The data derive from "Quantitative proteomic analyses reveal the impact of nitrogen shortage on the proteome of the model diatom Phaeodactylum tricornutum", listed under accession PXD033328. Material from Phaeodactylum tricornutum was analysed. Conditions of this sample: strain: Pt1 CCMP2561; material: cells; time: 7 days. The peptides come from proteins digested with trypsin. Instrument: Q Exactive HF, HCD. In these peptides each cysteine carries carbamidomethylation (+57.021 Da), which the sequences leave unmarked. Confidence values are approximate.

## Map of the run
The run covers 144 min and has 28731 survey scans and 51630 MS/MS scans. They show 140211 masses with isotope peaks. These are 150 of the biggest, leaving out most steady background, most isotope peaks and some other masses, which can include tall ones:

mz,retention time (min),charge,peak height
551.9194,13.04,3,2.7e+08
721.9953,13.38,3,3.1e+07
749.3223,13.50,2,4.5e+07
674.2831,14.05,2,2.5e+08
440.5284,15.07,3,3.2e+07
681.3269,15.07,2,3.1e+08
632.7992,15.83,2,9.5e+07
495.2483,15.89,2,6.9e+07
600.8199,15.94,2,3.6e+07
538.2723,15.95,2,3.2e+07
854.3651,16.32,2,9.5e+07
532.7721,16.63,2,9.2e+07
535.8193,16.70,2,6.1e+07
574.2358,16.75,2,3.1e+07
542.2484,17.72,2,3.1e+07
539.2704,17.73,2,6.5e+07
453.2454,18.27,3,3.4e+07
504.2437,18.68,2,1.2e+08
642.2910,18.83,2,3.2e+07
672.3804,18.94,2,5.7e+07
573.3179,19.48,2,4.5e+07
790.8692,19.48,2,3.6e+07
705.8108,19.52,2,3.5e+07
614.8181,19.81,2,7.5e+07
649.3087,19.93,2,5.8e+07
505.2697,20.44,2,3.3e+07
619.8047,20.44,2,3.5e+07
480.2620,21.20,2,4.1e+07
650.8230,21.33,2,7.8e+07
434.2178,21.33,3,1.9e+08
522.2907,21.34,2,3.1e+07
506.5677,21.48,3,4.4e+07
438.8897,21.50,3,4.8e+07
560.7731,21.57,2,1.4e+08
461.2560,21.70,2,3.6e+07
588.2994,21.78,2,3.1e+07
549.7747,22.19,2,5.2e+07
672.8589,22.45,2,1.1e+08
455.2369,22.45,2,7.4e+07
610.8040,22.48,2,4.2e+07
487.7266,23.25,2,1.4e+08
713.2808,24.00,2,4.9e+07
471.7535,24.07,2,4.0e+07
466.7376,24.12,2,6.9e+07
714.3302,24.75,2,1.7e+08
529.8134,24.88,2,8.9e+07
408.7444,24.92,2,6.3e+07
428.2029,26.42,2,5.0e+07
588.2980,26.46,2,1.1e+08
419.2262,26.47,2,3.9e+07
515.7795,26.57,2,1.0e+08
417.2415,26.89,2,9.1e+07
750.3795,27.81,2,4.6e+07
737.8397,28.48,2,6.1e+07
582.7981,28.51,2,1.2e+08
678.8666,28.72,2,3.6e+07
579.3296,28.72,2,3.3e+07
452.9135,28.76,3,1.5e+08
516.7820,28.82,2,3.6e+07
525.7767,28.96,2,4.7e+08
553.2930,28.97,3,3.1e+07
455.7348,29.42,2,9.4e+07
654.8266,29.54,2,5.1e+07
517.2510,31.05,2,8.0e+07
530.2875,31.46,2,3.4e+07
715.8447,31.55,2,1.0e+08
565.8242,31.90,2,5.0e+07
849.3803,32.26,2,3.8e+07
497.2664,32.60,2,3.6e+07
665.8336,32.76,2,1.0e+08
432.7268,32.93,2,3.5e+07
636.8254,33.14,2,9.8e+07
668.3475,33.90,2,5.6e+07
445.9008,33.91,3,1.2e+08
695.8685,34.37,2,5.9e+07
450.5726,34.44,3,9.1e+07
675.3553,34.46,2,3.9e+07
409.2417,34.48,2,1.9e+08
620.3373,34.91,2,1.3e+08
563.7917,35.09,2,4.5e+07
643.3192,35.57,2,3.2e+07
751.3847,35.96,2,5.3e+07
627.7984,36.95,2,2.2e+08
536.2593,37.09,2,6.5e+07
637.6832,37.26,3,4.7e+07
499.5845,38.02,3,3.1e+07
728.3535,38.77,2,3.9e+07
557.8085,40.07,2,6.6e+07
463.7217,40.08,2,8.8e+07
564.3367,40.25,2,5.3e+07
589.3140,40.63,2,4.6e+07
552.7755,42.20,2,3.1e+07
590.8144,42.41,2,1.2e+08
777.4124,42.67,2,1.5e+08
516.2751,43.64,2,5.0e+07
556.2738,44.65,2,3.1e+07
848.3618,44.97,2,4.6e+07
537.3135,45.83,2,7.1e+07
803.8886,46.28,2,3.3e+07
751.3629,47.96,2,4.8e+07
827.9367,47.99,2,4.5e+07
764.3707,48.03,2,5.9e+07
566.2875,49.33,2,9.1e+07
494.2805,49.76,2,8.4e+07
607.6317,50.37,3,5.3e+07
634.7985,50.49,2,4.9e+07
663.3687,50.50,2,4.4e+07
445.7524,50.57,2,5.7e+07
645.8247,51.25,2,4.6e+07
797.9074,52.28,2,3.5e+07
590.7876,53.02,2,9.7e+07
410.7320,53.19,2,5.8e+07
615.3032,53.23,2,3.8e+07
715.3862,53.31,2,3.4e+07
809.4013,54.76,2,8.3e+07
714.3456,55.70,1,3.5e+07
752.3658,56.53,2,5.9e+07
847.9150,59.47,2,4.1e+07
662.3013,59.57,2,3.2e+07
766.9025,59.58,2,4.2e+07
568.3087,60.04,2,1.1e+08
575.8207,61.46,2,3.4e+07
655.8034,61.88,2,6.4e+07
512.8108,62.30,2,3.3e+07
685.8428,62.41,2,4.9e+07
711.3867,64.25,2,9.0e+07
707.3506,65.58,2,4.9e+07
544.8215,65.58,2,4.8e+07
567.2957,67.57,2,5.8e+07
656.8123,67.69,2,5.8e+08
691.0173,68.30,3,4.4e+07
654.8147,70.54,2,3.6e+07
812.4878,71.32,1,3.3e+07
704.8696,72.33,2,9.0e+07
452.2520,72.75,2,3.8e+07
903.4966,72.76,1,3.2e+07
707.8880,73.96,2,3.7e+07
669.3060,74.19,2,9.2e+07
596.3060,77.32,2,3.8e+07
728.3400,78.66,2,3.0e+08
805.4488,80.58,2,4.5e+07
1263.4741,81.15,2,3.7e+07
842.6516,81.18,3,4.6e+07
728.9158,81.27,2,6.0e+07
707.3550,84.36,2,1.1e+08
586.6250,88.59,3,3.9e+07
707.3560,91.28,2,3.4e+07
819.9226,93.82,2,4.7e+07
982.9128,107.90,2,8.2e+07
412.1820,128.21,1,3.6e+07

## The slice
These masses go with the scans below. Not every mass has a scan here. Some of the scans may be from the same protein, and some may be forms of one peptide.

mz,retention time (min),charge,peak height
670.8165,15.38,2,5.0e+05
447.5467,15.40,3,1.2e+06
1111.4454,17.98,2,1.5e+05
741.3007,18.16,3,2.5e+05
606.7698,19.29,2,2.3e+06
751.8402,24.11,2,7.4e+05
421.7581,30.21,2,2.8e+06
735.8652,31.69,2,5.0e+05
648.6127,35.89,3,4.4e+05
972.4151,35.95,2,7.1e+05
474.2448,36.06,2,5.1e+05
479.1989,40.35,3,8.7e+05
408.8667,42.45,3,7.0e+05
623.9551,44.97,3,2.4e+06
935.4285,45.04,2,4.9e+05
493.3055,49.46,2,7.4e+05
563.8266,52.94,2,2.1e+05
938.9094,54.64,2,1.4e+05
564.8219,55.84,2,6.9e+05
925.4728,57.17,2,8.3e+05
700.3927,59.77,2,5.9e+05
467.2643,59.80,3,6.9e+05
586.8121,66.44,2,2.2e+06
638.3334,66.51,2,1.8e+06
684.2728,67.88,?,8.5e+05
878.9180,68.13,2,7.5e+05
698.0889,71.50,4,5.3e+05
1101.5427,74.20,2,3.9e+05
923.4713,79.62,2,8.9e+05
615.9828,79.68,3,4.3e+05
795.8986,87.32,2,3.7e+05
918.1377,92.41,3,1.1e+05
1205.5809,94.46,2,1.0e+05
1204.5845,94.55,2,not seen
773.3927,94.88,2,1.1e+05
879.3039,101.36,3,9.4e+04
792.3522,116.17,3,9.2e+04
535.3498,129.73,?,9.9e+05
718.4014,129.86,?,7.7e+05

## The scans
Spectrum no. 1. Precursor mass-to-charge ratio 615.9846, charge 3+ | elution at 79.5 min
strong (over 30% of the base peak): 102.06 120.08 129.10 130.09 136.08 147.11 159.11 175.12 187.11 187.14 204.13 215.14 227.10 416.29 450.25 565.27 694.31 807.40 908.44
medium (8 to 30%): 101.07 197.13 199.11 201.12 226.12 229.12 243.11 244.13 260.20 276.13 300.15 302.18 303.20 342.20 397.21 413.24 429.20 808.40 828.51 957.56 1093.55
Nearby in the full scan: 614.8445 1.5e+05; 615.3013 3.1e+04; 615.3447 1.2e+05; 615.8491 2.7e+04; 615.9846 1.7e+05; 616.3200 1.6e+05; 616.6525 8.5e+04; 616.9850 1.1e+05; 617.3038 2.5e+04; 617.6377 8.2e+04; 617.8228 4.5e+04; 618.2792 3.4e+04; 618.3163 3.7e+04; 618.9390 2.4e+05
Peptide: SVQNPEVAITLEDFQR - confident, 99%
Source protein: dihydroxy-acid dehydratase (PHATRDRAFT_20547, B7G0B2)
Fragment ions: imm(Q) at 101.07 | imm(E) at 102.06 | imm(F) at 120.08 | a2 at 159.11 | y1 at 175.12 | b2 at 187.11 | internal-IT-CO at 187.14 | internal-IT-H2O at 197.13 | internal-PE-CO at 199.11 | internal-EV-CO at 201.12 | internal-IT at 215.14 | internal-PE at 227.10 | internal-EV at 229.12 | internal-QN at 243.11 | internal-FQ at 276.13 | internal-EVA at 300.15 | internal-PEVA at 397.21 | internal-EVAI at 413.24 | b4 at 429.20 | y3 at 450.25 | y4 at 565.27 | y5 at 694.31 | y6 at 807.40 | b8-NH3 at 808.40 | y7 at 908.44

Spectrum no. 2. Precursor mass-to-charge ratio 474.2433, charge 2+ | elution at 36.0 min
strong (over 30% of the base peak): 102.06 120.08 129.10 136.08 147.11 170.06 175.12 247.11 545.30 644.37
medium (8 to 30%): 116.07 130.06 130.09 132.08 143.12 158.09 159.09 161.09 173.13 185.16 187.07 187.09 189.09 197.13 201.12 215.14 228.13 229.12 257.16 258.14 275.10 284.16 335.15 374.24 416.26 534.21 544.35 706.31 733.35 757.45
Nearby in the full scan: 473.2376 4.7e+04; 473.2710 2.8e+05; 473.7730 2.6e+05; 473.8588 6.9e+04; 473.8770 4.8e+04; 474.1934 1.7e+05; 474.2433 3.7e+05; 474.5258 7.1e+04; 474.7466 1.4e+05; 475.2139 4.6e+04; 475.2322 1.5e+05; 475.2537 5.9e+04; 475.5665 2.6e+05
Peptide: (pyro)-QYEGIVQK - likely, 65%
Source protein: Uncharacterized protein (PHATRDRAFT_48195, B7G6B0), if the peptide is right
Fragment ions: imm(E) at 102.06 | y1-H2O at 129.10 | y1-NH3 at 130.09 | imm(Y) at 136.08 | y1 at 147.11 | a2 at 247.11 | y2-H2O at 257.16 | y2-NH3 at 258.14 | b2 at 275.10 | y3 at 374.24 | y5 at 544.35

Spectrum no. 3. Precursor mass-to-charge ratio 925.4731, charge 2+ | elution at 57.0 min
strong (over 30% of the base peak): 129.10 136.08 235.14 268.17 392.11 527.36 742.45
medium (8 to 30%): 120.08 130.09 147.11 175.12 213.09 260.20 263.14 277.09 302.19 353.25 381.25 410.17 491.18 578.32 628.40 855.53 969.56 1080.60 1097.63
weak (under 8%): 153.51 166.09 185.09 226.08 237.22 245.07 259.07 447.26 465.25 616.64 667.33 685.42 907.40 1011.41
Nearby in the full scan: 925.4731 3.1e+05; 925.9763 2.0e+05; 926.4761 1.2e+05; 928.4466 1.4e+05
Peptide: YVM(ox)EDVQNIGGTPGLIK - confident, 99%
Source protein: dihydroxy-acid dehydratase (PHATRDRAFT_20547, B7G0B2)
Fragment ions: y1-H2O at 129.10 | y1-NH3 at 130.09 | imm(Y) at 136.08 | y1 at 147.11 | a2 at 235.14 | internal-M(ox)E-H2O at 259.07 | y2 at 260.20 | b2 at 263.14 | internal-PGL at 268.17 | internal-M(ox)E at 277.09 | internal-PGLI at 381.25 | internal-M(ox)ED at 392.11 | b3 at 410.17 | internal-VM(ox)ED at 491.18 | y5 at 527.36 | y6 at 628.40 | y7 at 685.42 | y8 at 742.45 | y9 at 855.53 | y11-NH3 at 1080.60 | y11 at 1097.63

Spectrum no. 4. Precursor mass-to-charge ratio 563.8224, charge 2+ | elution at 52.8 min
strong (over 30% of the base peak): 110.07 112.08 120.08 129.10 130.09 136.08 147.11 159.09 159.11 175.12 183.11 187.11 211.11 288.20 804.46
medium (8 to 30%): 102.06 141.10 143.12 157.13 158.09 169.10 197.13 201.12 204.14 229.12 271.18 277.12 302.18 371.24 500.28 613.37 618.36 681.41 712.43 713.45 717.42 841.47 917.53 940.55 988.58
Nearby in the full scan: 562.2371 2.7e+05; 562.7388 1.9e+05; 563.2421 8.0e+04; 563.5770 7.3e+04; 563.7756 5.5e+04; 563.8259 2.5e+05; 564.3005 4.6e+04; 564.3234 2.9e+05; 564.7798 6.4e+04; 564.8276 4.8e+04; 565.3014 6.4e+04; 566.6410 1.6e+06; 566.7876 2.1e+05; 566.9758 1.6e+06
Peptide: SVVEVLEPVR - probable, 90%
Source protein: Plastid lipid-associated protein/fibrillin conserved domain-containing protein (PHATRDRAFT_47851, B7G549)
Fragment ions: imm(E) at 102.06 | y1-NH3 at 158.09 | a2 at 159.11 | b2-H2O at 169.10 | y1 at 175.12 | b2 at 187.11 | y3 at 371.24 | y4 at 500.28 | y5 at 613.37 | y6 at 712.43 | y7 at 841.47 | y8 at 940.55

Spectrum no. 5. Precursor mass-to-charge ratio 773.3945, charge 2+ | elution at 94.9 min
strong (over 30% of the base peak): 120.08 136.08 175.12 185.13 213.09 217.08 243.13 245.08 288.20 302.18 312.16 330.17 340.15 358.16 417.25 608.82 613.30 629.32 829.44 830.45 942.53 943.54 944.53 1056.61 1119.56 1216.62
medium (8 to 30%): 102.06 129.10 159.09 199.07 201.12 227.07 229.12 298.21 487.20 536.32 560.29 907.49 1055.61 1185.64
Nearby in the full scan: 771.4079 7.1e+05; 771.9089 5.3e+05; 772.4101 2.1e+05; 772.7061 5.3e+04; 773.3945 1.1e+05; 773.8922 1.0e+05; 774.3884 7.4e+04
Peptide: ESLPPDLEEFITR - confident, 99%
Source protein: Tryptophan synthase (PHATRDRAFT_41702, B7FQI2)
Fragment ions: a1 at 102.06 | imm(F) at 120.08 | y1 at 175.12 | b2-H2O at 199.07 | b2 at 217.08 | b3-H2O at 312.16 | b3 at 330.17 | internal-DLE-H2O at 340.15 | internal-DLE at 358.16 | internal-DLEE at 487.20 | y4 at 536.32 | y9++ at 560.29 | y10++ at 608.82 | y7 at 907.49 | y9 at 1119.56 | y10 at 1216.62

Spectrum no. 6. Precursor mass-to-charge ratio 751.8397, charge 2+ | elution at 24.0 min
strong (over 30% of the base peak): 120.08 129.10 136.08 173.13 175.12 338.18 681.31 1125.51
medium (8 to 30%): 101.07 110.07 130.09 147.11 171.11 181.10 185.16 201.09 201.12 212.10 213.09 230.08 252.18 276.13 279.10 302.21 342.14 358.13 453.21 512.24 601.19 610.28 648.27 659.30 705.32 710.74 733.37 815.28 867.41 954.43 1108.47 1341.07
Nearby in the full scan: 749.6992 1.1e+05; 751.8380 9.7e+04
Peptide: (ac)-STFGNSSVASSSSSR - probable, 90%
Source protein: Uncharacterized protein (PHATRDRAFT_24439, B7FNW4)
Fragment ions: imm(F) at 120.08 | y1 at 175.12 | b2-H2O at 213.09 | y6 at 610.28 | y7 at 681.31 | y9 at 867.41 | y10 at 954.43 | y12-NH3 at 1108.47 | y12 at 1125.51

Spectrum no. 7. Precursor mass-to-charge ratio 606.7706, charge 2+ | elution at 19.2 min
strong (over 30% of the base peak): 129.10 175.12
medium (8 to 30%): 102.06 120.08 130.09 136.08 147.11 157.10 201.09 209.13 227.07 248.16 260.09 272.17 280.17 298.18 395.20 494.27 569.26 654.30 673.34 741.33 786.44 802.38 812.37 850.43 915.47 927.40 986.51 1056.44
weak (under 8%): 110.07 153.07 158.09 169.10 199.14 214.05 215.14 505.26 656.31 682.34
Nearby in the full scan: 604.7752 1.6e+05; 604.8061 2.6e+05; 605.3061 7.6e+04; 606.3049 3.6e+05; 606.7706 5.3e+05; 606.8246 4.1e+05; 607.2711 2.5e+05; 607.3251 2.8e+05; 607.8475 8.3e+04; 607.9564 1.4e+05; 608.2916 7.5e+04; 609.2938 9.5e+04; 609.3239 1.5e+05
Peptide: GVEDASCVGYR - confident, 99%
Source protein: dihydroxy-acid dehydratase (PHATRDRAFT_20547, B7G0B2)
Fragment ions: imm(E) at 102.06 | a2 at 129.10 | imm(Y) at 136.08 | b2 at 157.10 | y1-NH3 at 158.09 | y1 at 175.12 | y3 at 395.20 | y4 at 494.27 | y5 at 654.30 | y6 at 741.33 | y7 at 812.37 | y8 at 927.40 | y9 at 1056.44

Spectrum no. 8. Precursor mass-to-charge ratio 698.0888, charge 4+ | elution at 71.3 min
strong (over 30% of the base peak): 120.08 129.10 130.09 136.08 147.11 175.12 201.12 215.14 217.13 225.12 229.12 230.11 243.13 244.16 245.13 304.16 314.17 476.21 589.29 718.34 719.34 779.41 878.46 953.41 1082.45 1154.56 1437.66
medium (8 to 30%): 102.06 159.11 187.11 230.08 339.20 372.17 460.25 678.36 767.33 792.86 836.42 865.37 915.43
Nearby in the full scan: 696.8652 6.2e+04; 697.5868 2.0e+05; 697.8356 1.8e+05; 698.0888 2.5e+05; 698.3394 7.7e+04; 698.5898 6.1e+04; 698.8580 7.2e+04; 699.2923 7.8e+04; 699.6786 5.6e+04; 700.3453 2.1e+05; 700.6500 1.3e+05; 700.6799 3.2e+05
Peptide: VETSIVDTNPFFPAHEEHQAYLDK via the M+2 peak - possible, 60%
Source protein: peptide-methionine (S)-S-oxide reductase (PHATRDRAFT_17362, B7FP23), if the peptide is right
Fragment ions: imm(E) at 102.06 | imm(F) at 120.08 | y1-H2O at 129.10 | y1-NH3 at 130.09 | imm(Y) at 136.08 | y1 at 147.11 | a2 at 201.12 | b2 at 229.12 | y12++ at 719.34 | y13++ at 792.86 | y12 at 1437.66

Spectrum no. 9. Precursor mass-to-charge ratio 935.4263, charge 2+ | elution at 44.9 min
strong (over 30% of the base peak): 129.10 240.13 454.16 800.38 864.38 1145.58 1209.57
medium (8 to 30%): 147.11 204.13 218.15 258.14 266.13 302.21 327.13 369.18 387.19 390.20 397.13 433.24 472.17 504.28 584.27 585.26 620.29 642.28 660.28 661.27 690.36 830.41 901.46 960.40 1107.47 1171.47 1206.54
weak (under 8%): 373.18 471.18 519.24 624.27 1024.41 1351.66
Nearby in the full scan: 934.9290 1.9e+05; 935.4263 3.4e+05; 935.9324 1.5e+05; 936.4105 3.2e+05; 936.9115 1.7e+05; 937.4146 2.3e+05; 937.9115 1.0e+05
Peptide: EKESADPFAGM(ox)WAGSAAK via the M+1 peak - probable, 90%
Source protein: Uncharacterized protein (PHATRDRAFT_48195, B7G6B0)
Fragment ions: y1-H2O at 129.10 | y1 at 147.11 | y2 at 218.15 | b2-H2O at 240.13 | b2 at 258.14 | b3-H2O at 369.18 | b3 at 387.19 | y5 at 433.24 | y6 at 504.28 | b6-H2O at 642.28 | b6 at 660.28 | y7 at 690.36 | y9-CH4SO at 830.41 | y10-CH4SO at 901.46 | y12-CH4SO at 1145.58 | y12 at 1209.57

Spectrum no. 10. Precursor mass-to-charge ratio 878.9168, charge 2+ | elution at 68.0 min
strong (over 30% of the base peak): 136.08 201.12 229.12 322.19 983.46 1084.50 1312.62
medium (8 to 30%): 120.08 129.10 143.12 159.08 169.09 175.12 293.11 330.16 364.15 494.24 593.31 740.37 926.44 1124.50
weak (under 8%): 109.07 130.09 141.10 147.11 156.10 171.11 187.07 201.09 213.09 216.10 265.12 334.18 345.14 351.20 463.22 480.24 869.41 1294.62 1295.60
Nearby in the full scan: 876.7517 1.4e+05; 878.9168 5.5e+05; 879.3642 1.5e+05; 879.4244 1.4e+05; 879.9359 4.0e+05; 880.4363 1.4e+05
Peptide: AVYEAVTDDEALEGFK - probable, 90%
Source protein: Tryptophan synthase (PHATRDRAFT_41702, B7FQI2)
Fragment ions: imm(F) at 120.08 | y1-H2O at 129.10 | y1-NH3 at 130.09 | imm(Y) at 136.08 | a2 at 143.12 | y1 at 147.11 | b2 at 171.11 | b3 at 334.18 | y3 at 351.20 | b4 at 463.22 | y4 at 480.24 | y10 at 1124.50 | y12 at 1294.62

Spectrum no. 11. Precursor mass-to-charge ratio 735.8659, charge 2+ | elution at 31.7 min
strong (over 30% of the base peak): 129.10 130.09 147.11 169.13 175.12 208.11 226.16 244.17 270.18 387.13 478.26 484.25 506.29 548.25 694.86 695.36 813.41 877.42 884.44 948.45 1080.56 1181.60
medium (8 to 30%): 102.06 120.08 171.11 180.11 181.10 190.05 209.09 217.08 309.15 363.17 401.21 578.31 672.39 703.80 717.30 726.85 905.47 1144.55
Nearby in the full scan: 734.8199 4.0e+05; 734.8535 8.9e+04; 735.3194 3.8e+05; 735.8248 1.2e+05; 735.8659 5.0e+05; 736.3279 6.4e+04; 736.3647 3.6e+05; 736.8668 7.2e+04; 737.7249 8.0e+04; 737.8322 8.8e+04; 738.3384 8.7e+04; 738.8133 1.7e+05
Peptide: QPTPVATLDM(ox)PER - confident, 99%
Source protein: Uncharacterized protein (PHATRDRAFT_24439, B7FNW4)
Fragment ions: imm(E) at 102.06 | y1 at 175.12 | b2-H2O at 208.11 | b2-NH3 at 209.09 | b3-H2O at 309.15 | y3 at 401.21 | y4-CH4SO at 484.25 | y4 at 548.25 | b7 at 695.36 | prec-H2O++ at 726.85 | y7-CH4SO at 813.41 | y7 at 877.42 | b9-H2O at 905.47 | y8 at 948.45 | y10 at 1144.55

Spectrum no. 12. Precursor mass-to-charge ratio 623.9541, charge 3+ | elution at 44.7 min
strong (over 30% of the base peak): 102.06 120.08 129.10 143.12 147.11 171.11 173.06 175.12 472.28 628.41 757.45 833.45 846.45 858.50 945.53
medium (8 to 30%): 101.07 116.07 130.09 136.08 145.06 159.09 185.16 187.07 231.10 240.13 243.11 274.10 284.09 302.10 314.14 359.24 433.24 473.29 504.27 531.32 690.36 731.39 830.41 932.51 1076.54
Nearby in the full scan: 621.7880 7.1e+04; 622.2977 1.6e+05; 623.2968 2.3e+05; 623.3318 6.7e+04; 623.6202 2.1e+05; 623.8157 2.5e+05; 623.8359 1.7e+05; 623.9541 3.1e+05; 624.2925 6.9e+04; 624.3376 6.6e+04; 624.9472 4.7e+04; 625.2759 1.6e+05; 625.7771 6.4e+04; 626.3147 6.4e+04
Peptide: EKESADPFAGM(ox)WAGSAAK via the M+1 peak - possible, 60%
Source protein: Uncharacterized protein (PHATRDRAFT_48195, B7G6B0), if the peptide is right
Fragment ions: a1 at 102.06 | imm(F) at 120.08 | y1-H2O at 129.10 | y1-NH3 at 130.09 | y1 at 147.11 | imm(W) at 159.09 | b2-H2O at 240.13 | internal-SAD at 274.10 | y5 at 433.24 | y6 at 504.27 | y7 at 690.36 | y9-CH4SO at 830.41

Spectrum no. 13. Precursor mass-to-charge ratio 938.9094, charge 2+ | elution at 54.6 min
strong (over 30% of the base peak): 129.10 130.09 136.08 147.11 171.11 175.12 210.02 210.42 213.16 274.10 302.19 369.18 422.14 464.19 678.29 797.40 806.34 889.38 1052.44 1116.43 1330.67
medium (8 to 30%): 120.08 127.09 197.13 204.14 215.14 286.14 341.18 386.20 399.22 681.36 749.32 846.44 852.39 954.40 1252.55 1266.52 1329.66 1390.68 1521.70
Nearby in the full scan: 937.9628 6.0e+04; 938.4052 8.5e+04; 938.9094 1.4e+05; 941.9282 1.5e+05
Peptide: LGLDCTVYM(ox)GAVDCER via the M+2 peak - confident, 99%
Source protein: Tryptophan synthase (PHATRDRAFT_41702, B7FQI2)
Fragment ions: imm(Y) at 136.08 | b2 at 171.11 | y1 at 175.12 | internal-GLD at 286.14 | b4 at 399.22 | y3 at 464.19 | y5 at 678.29 | y6 at 749.32 | y7 at 806.34 | y8-CH4SO at 889.38 | y9-CH4SO at 1052.44 | y9 at 1116.43

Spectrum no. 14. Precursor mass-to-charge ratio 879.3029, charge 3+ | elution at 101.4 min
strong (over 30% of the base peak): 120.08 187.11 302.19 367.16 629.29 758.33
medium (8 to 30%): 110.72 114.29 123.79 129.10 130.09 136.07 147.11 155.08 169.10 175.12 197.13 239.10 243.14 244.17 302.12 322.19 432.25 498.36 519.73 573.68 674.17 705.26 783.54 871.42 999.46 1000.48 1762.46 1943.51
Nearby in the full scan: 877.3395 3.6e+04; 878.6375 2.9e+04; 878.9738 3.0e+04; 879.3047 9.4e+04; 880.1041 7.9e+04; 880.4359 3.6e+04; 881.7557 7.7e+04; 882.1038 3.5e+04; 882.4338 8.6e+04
Peptide: unknown

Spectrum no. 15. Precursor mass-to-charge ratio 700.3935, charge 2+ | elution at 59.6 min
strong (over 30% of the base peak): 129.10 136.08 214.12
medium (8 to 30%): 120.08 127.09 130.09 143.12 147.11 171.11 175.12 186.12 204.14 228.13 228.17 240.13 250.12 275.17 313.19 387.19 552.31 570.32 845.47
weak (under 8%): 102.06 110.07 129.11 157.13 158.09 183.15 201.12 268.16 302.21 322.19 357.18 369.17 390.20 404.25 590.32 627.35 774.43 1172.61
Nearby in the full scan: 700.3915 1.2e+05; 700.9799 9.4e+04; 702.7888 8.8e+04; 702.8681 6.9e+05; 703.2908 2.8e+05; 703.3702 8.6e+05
Peptide: VKAELQDLLDAGK - probable, 90%
Source protein: peptide-methionine (S)-S-oxide reductase (PHATRDRAFT_17362, B7FP23)
Fragment ions: imm(E) at 102.06 | y1-H2O at 129.10 | y1-NH3 at 130.09 | y1 at 147.11 | y2-H2O at 186.12 | y2 at 204.14 | b2 at 228.17 | y3 at 275.17 | y4 at 390.20 | b11-NH3++ at 590.32 | y11 at 1172.61

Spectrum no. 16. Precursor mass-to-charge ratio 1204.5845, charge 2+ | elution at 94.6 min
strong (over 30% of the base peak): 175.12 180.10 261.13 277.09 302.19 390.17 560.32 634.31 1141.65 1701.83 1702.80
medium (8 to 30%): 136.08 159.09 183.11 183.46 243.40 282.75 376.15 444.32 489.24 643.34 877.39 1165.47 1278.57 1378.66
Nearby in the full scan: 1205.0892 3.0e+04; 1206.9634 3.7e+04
Peptide: IM(ox)EVFAPGAVVLQCGADSLSGDR - probable, 90%
Source protein: Histone deacetylase (PHATRDRAFT_51026, B7G263)
Fragment ions: y1 at 175.12 | b2 at 261.13 | internal-M(ox)E at 277.09 | internal-M(ox)EV at 376.15 | b3 at 390.17 | b4 at 489.24 | y6 at 634.31 | b6-CH4SO at 643.34 | y9 at 877.39 | y12 at 1278.57 | y17 at 1701.83

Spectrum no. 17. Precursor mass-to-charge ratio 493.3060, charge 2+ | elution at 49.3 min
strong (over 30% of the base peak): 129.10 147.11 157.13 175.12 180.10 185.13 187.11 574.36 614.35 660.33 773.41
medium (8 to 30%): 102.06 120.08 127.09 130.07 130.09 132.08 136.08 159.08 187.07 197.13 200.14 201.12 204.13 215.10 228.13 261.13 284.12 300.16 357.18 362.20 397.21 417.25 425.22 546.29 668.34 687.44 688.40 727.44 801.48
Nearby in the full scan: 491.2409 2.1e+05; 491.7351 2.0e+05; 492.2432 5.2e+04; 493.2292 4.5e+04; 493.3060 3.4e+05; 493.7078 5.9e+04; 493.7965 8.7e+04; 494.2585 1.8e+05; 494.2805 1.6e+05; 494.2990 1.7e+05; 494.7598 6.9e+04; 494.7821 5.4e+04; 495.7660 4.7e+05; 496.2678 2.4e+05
Peptide: LALNLNTVK - confident, 98%
Source protein: Uncharacterized protein (PHATRDRAFT_48195, B7G6B0)
Fragment ions: y1-H2O at 129.10 | y1-NH3 at 130.09 | y1 at 147.11 | a2 at 157.13 | b2 at 185.13 | y5 at 574.36 | y6 at 688.40 | y7 at 801.48
Probably mixed in: DVLNELER, charge 2, m/z 494.26; its peaks: y1 at 175.12 | b2 at 215.10 | y3 at 417.25 | y4 at 546.29 | y5 at 660.33 | y6 at 773.41

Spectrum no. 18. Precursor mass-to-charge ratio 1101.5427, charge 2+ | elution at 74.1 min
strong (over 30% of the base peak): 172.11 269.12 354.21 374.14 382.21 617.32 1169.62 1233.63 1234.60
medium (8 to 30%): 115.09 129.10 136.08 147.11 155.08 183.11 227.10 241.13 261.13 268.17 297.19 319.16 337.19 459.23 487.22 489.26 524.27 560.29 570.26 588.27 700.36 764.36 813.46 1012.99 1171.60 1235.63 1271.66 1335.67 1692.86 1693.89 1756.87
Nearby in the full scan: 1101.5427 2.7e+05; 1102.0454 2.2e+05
Peptide: GGPGLPEM(ox)LTPTSAIM(ox)GAGLGDK - probable, 90%
Source protein: dihydroxy-acid dehydratase (PHATRDRAFT_20547, B7G0B2)
Fragment ions: y1-H2O at 129.10 | y1 at 147.11 | a4 at 241.13 | internal-PGL at 268.17 | b4 at 269.12 | y3 at 319.16 | a5 at 354.21 | b5 at 382.21 | internal-M(ox)LTP at 459.23 | internal-LPEM(ox) at 487.22 | y5 at 489.26 | internal-PEM(ox)LT at 588.27 | y7 at 617.32 | y8-CH4SO at 700.36 | y8 at 764.36 | y13 at 1233.63 | y18-CH4SO at 1756.87

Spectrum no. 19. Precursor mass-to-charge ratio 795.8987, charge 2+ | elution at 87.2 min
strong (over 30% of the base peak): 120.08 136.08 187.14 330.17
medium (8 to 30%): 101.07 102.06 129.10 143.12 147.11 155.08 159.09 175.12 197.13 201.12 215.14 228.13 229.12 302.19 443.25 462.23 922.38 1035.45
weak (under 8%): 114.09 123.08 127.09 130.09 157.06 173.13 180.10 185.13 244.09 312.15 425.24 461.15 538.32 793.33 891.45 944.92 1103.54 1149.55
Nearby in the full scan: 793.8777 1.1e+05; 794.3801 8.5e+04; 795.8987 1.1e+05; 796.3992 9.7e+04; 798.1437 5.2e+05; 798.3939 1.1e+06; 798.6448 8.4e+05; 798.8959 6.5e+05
Peptide: TIDLLISDEEWEK - confident, 99%
Source protein: dihydroxy-acid dehydratase (PHATRDRAFT_20547, B7G0B2)
Fragment ions: imm(E) at 102.06 | y1-H2O at 129.10 | y1-NH3 at 130.09 | y1 at 147.11 | imm(W) at 159.09 | internal-IS-CO at 173.13 | a2 at 187.14 | b2-H2O at 197.13 | internal-IS at 201.12 | b2 at 215.14 | internal-ID at 229.12 | b3-H2O at 312.15 | b3 at 330.17 | b4-H2O at 425.24 | b4 at 443.25 | internal-SDEE at 461.15 | y3 at 462.23 | b5-H2O at 538.32 | y7 at 922.38 | y8 at 1035.45

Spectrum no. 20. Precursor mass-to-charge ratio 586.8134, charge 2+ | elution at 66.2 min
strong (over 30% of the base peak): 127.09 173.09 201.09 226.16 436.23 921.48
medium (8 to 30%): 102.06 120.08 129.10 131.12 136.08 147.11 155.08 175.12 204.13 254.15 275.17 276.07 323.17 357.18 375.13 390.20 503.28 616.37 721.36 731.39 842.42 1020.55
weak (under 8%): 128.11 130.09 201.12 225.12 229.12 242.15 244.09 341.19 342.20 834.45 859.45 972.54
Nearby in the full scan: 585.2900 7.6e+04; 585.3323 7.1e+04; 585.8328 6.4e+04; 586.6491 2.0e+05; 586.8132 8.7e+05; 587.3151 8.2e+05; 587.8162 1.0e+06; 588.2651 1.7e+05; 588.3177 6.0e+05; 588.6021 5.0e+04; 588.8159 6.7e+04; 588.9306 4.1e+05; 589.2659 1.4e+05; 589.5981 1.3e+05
Against scan 15, this peptide measures about 227.16 Da lighter. Shared peaks include that scan's y1, y2, y3 and y4.
Peptide: AELQDLLDAGK - confident, 99%
Source protein: peptide-methionine (S)-S-oxide reductase (PHATRDRAFT_17362, B7FP23)
Fragment ions: imm(E) at 102.06 | y1-H2O at 129.10 | y1-NH3 at 130.09 | y1 at 147.11 | a2 at 173.09 | b2 at 201.09 | y2 at 204.13 | internal-DAG at 244.09 | y3 at 275.17 | internal-DLL at 342.20 | internal-LQD at 357.18 | y4 at 390.20 | y5 at 503.28 | y6 at 616.37 | y7 at 731.39 | y8-NH3 at 842.42 | y8 at 859.45 | y9 at 972.54

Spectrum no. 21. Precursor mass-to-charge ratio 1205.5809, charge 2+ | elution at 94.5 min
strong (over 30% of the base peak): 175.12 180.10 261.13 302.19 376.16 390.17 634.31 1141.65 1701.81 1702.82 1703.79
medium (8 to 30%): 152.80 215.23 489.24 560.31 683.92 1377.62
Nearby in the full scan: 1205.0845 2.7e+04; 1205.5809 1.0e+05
Peptide: IM(ox)EVFAPGAVVLQCGADSLSGDR via the M+2 peak - probable, 90%
Source protein: Histone deacetylase (PHATRDRAFT_51026, B7G263)
Fragment ions: y1 at 175.12 | b2 at 261.13 | b3 at 390.17 | b4 at 489.24 | y6 at 634.31 | y13 at 1377.62 | y17 at 1701.81 | y17 M+1 at 1702.82

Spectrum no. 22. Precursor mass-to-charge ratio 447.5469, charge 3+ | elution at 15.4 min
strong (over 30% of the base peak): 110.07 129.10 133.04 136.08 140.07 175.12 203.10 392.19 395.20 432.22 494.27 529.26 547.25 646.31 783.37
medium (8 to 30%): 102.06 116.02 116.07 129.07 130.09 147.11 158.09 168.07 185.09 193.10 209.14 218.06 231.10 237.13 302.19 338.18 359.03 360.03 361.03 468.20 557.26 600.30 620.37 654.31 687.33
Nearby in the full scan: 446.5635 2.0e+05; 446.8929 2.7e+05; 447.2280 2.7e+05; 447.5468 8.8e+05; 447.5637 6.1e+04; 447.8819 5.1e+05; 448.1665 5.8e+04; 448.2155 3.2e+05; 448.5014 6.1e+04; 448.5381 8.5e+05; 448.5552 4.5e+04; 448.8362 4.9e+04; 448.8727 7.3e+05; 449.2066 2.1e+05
Against scan 7, this peptide measures about 128.09 Da heavier. The peaks in common include that scan's y1, y3, y4 and y5.
Peptide: KGVEDASCVGYR - confident, 99%
Source protein: dihydroxy-acid dehydratase (PHATRDRAFT_20547, B7G0B2)
Fragment ions: imm(E) at 102.06 | imm(C(cam)) at 133.04 | imm(Y) at 136.08 | y1-NH3 at 158.09 | y1 at 175.12 | y2 at 338.18 | y3 at 395.20 | y4 at 494.27 | b5 at 529.26 | b6 at 600.30 | y5 at 654.31 | b7 at 687.33

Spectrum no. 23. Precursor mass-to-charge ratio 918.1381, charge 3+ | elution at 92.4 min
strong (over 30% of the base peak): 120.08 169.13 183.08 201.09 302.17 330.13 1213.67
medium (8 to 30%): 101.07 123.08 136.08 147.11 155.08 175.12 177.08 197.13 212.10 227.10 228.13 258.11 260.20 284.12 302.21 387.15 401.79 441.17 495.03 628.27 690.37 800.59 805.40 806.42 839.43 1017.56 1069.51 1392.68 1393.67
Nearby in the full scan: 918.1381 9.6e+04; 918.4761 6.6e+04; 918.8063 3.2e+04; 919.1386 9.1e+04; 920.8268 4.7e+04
Peptide: (ac)-SAEGSGPEGGSLLLNQPVVIDNGTASIK - probable, 90%
Source protein: Actin related protein (ARP1, B5Y5B2)
Fragment ions: imm(Q) at 101.07 | y1 at 147.11 | internal-GP at 155.08 | internal-PV-CO at 169.13 | b2-H2O at 183.08 | internal-PV at 197.13 | b2 at 201.09 | internal-PE at 227.10 | internal-LN at 228.13 | internal-AEG at 258.11 | y2 at 260.20 | internal-GPE at 284.12 | b3 at 330.13 | b4 at 387.15 | b7 at 628.27 | y7 at 690.37 | y8 at 805.40 | y10 at 1017.56 | y12 at 1213.67 | b15-H2O at 1393.67

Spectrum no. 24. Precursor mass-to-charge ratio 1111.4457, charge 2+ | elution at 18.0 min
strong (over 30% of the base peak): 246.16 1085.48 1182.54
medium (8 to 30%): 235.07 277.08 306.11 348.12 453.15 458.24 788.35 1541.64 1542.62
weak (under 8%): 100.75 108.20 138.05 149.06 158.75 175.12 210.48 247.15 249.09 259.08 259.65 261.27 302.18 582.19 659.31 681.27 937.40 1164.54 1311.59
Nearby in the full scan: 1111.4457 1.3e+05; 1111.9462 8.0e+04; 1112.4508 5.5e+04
Peptide: SM(ox)AM(ox)EVDDEPPAEESNPDAR - confident, 99%
Source protein: Histone deacetylase (PHATRDRAFT_51026, B7G263)
Fragment ions: y1 at 175.12 | b2 at 235.07 | y2 at 246.16 | internal-M(ox)E at 277.08 | b3 at 306.11 | internal-AM(ox)E at 348.12 | b4 at 453.15 | y4 at 458.24 | b5 at 582.19 | y6 at 659.31 | b6 at 681.27 | y7 at 788.35 | y10 at 1085.48 | y11-H2O at 1164.54 | y11 at 1182.54 | y12 at 1311.59 | y14 at 1541.64

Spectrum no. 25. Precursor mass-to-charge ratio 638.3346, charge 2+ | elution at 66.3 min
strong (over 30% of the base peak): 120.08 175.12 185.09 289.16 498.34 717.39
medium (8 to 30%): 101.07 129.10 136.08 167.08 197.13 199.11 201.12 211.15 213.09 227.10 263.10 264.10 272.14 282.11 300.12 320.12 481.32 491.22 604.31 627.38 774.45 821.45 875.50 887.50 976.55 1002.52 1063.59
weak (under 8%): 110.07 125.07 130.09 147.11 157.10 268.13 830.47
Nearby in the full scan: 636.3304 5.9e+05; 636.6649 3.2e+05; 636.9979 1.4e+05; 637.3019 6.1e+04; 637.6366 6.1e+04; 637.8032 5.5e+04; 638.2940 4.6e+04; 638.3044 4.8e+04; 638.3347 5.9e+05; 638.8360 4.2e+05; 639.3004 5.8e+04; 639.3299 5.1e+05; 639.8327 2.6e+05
Peptide: DPSTTFEPLIR - confident, 99%
Source protein: peptide-methionine (S)-S-oxide reductase (PHATRDRAFT_17362, B7FP23)
Fragment ions: imm(F) at 120.08 | y1 at 175.12 | a2 at 185.09 | internal-EP-CO at 199.11 | internal-PL at 211.15 | b2 at 213.09 | internal-EP at 227.10 | b3-H2O at 282.11 | b3 at 300.12 | y4-NH3 at 481.32 | y4 at 498.34 | y5 at 627.38 | y6 at 774.45 | y7 at 875.50 | y8 at 976.55 | y9 at 1063.59
Probably mixed in: GAFDGIILSDNR, charge 2, m/z 639.33; its peaks: y2 at 289.16 | y4 at 491.22 | y5 at 604.31 | y6 at 717.39 | y7 at 830.47 | y8 at 887.50 | y9 at 1002.52

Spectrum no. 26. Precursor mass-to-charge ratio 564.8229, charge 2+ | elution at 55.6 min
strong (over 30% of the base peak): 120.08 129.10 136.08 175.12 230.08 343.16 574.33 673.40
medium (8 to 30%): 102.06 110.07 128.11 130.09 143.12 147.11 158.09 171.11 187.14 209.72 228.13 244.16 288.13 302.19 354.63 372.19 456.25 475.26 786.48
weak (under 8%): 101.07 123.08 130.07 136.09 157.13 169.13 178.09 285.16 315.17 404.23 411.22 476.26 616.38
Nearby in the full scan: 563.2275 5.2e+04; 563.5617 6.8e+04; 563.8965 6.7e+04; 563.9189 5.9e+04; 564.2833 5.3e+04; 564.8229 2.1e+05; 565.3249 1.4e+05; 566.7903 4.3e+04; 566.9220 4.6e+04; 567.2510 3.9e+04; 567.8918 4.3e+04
Peptide: DNLLVVATAGR - confident, 99%
Source protein: Uncharacterized protein (PHATRDRAFT_24439, B7FNW4)
Fragment ions: y1-NH3 at 158.09 | y1 at 175.12 | b2 at 230.08 | a3 at 315.17 | b3 at 343.16 | y4 at 404.23 | b4 at 456.25 | y5 at 475.26 | y6 at 574.33 | y7 at 673.40 | y8 at 786.48

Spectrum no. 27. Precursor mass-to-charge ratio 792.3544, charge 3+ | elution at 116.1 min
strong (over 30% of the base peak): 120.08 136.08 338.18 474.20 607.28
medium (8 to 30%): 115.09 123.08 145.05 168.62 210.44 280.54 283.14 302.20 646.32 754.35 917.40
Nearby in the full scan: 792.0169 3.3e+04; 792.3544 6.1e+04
Peptide: VSDELPFNDYFEYFGPDYR via the M+2 peak - possible, 60%
Source protein: Histone deacetylase (PHATRDRAFT_51026, B7G263), if the peptide is right
Fragment ions: imm(F) at 120.08 | imm(Y) at 136.08 | y2 at 338.18 | internal-PFND at 474.20 | y5 at 607.28 | y6 at 754.35

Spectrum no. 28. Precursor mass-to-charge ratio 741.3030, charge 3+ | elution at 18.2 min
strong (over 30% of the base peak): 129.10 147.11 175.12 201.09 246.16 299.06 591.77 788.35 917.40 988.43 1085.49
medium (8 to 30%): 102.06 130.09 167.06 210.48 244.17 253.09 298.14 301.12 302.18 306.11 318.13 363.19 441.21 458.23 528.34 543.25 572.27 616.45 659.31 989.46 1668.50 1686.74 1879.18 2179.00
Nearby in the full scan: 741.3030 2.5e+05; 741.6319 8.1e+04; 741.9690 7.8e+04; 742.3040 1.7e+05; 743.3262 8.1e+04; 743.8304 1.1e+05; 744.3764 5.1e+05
Same neutral mass as scan 24, at another charge and at about the same time. Shared peaks include scan 24's b3, y1, y2, y4, y6, y7 and y10.
Peptide: SM(ox)AM(ox)EVDDEPPAEESNPDAR - confident, 99%
Source protein: Histone deacetylase (PHATRDRAFT_51026, B7G263)
Fragment ions: imm(E) at 102.06 | y1 at 175.12 | internal-AE at 201.09 | y2 at 246.16 | internal-PAE at 298.14 | b3 at 306.11 | y4-NH3 at 441.21 | y4 at 458.23 | y10++ at 543.25 | y11++ at 591.77 | y6 at 659.31 | y7 at 788.35 | y8 at 917.40 | y9 at 988.43 | y10 at 1085.49

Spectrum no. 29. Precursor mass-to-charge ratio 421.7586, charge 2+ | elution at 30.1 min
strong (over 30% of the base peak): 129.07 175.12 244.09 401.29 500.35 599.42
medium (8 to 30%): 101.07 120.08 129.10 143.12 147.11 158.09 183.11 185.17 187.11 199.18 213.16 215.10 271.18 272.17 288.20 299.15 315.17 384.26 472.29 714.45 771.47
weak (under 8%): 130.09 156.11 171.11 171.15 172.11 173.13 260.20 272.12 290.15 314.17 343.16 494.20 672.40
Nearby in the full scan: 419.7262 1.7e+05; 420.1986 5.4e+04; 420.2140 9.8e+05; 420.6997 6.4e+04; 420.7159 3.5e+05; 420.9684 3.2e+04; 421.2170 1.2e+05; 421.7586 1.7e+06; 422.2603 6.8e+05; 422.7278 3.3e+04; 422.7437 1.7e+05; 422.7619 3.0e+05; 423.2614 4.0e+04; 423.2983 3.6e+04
Peptide: AGDVVIIR - confident, 99%
Source protein: dihydroxy-acid dehydratase (PHATRDRAFT_20547, B7G0B2)
Fragment ions: a2 at 101.07 | b2 at 129.07 | y1-NH3 at 158.09 | y1 at 175.12 | internal-VI-CO at 185.17 | internal-DV-CO at 187.11 | internal-VI at 213.16 | internal-DV at 215.10 | b3 at 244.09 | y2-NH3 at 271.18 | internal-GDV at 272.12 | y2 at 288.20 | internal-DVV at 314.17 | a4 at 315.17 | b4 at 343.16 | y3-NH3 at 384.26 | y3 at 401.29 | y4 at 500.35 | y5 at 599.42 | y6 at 714.45 | y7 at 771.47

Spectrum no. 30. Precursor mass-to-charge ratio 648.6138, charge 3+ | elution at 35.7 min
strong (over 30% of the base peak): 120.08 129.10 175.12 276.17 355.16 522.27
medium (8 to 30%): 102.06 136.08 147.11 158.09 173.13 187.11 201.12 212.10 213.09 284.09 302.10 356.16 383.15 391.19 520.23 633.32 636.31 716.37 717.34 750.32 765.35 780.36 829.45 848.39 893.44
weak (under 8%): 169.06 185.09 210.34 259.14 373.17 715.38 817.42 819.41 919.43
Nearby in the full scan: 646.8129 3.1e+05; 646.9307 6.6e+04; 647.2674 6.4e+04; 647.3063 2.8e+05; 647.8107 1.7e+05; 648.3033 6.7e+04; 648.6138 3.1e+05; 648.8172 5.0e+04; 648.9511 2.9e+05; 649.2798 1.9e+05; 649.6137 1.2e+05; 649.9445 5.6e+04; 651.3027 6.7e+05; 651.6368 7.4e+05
Peptide: VGFM(ox)SPDPNAM(ox)ENPSYR - probable, 90%
Source protein: peptide-methionine (S)-S-oxide reductase (PHATRDRAFT_17362, B7FP23)
Fragment ions: imm(E) at 102.06 | imm(F) at 120.08 | a2 at 129.10 | imm(Y) at 136.08 | y1-NH3 at 158.09 | y1 at 175.12 | internal-SP at 185.09 | internal-PN at 212.10 | internal-PD at 213.09 | y4 at 522.27 | y5 at 636.31 | b7 at 750.32 | y6 at 765.35 | y7-CH4SO at 848.39 | y8-CH4SO at 919.43

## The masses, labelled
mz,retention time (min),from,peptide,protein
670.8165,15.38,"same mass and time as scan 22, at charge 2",KGVEDASCVGYR,dihydroxy-acid dehydratase (B7G0B2)
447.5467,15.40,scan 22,KGVEDASCVGYR,dihydroxy-acid dehydratase (B7G0B2)
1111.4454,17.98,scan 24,SM(ox)AM(ox)EVDDEPPAEESNPDAR,Histone deacetylase (B7G263)
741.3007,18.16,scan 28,SM(ox)AM(ox)EVDDEPPAEESNPDAR,Histone deacetylase (B7G263)
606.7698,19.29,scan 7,GVEDASCVGYR,dihydroxy-acid dehydratase (B7G0B2)
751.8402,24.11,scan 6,(ac)-STFGNSSVASSSSSR,Uncharacterized protein (B7FNW4)
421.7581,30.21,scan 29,AGDVVIIR,dihydroxy-acid dehydratase (B7G0B2)
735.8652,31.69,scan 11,QPTPVATLDM(ox)PER,Uncharacterized protein (B7FNW4)
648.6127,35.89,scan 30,VGFM(ox)SPDPNAM(ox)ENPSYR,peptide-methionine (S)-S-oxide reductase (B7FP23)
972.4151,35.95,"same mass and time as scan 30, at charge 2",VGFM(ox)SPDPNAM(ox)ENPSYR,peptide-methionine (S)-S-oxide reductase (B7FP23)
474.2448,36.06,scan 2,(pyro)-QYEGIVQK (uncertain),"Uncharacterized protein (B7G6B0), if the peptide is right"
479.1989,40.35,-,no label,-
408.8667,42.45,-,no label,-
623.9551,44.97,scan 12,EKESADPFAGM(ox)WAGSAAK via the M+1 peak (uncertain),"Uncharacterized protein (B7G6B0), if the peptide is right"
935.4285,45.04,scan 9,EKESADPFAGM(ox)WAGSAAK via the M+1 peak,Uncharacterized protein (B7G6B0)
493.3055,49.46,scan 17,LALNLNTVK,Uncharacterized protein (B7G6B0)
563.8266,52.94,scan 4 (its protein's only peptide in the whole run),SVVEVLEPVR,Plastid lipid-associated protein/fibrillin conserved domain-containing protein (B7G549) (rests on one peptide)
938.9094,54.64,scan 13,LGLDCTVYM(ox)GAVDCER via the M+2 peak,Tryptophan synthase (B7FQI2)
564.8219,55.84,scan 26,DNLLVVATAGR,Uncharacterized protein (B7FNW4)
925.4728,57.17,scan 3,YVM(ox)EDVQNIGGTPGLIK,dihydroxy-acid dehydratase (B7G0B2)
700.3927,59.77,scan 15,VKAELQDLLDAGK,peptide-methionine (S)-S-oxide reductase (B7FP23)
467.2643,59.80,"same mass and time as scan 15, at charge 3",VKAELQDLLDAGK,peptide-methionine (S)-S-oxide reductase (B7FP23)
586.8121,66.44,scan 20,AELQDLLDAGK,peptide-methionine (S)-S-oxide reductase (B7FP23)
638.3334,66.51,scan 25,DPSTTFEPLIR,peptide-methionine (S)-S-oxide reductase (B7FP23)
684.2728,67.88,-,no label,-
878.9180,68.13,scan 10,AVYEAVTDDEALEGFK,Tryptophan synthase (B7FQI2)
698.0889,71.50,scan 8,VETSIVDTNPFFPAHEEHQAYLDK via the M+2 peak (uncertain),"peptide-methionine (S)-S-oxide reductase (B7FP23), if the peptide is right"
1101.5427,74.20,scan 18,GGPGLPEM(ox)LTPTSAIM(ox)GAGLGDK,dihydroxy-acid dehydratase (B7G0B2)
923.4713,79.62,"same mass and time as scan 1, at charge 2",SVQNPEVAITLEDFQR,dihydroxy-acid dehydratase (B7G0B2)
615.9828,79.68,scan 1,SVQNPEVAITLEDFQR,dihydroxy-acid dehydratase (B7G0B2)
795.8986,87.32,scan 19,TIDLLISDEEWEK,dihydroxy-acid dehydratase (B7G0B2)
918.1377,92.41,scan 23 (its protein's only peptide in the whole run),(ac)-SAEGSGPEGGSLLLNQPVVIDNGTASIK,ARP1 (rests on one peptide)
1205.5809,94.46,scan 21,IM(ox)EVFAPGAVVLQCGADSLSGDR via the M+2 peak,Histone deacetylase (B7G263)
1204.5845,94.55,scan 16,IM(ox)EVFAPGAVVLQCGADSLSGDR,Histone deacetylase (B7G263)
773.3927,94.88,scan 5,ESLPPDLEEFITR,Tryptophan synthase (B7FQI2)
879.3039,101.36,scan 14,no label,-
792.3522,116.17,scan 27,VSDELPFNDYFEYFGPDYR via the M+2 peak (uncertain),"Histone deacetylase (B7G263), if the peptide is right"
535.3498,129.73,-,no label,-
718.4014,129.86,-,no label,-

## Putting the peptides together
- Scans 1, 3, 7, 18, 19, 22 and 29: 7 peptides of dihydroxy-acid dehydratase (PHATRDRAFT_20547, B7G0B2). These scans cover residues 54-65, 277-292, 309-325, 423-430, 436-458 and 508-520 of its 555 residues.
- Scans 5, 10 and 13: 3 peptides of Tryptophan synthase (PHATRDRAFT_41702, B7FQI2). These scans cover residues 193-205, 402-417 and 599-614 of its 671 residues.
- Scans 6, 11 and 26: 3 peptides of Uncharacterized protein (PHATRDRAFT_24439, B7FNW4). These scans cover residues 2-16, 157-169 and 177-187 of its 357 residues.
- Scans 9 and 17: 2 peptides of Uncharacterized protein (PHATRDRAFT_48195, B7G6B0). These scans cover residues 32-40 and 60-77 of its 112 residues. Scans 2 and 12 may belong here too.
- Scans 15, 20, 25 and 30: 4 peptides of peptide-methionine (S)-S-oxide reductase (PHATRDRAFT_17362, B7FP23). These scans cover residues 39-55, 74-84 and 124-136 of its 190 residues. Scan 8 may belong here too.
- Scans 16, 21, 24 and 28: 2 peptides of Histone deacetylase (PHATRDRAFT_51026, B7G263). These scans cover residues 244-266 and 390-409 of its 426 residues. Scan 27 may belong here too.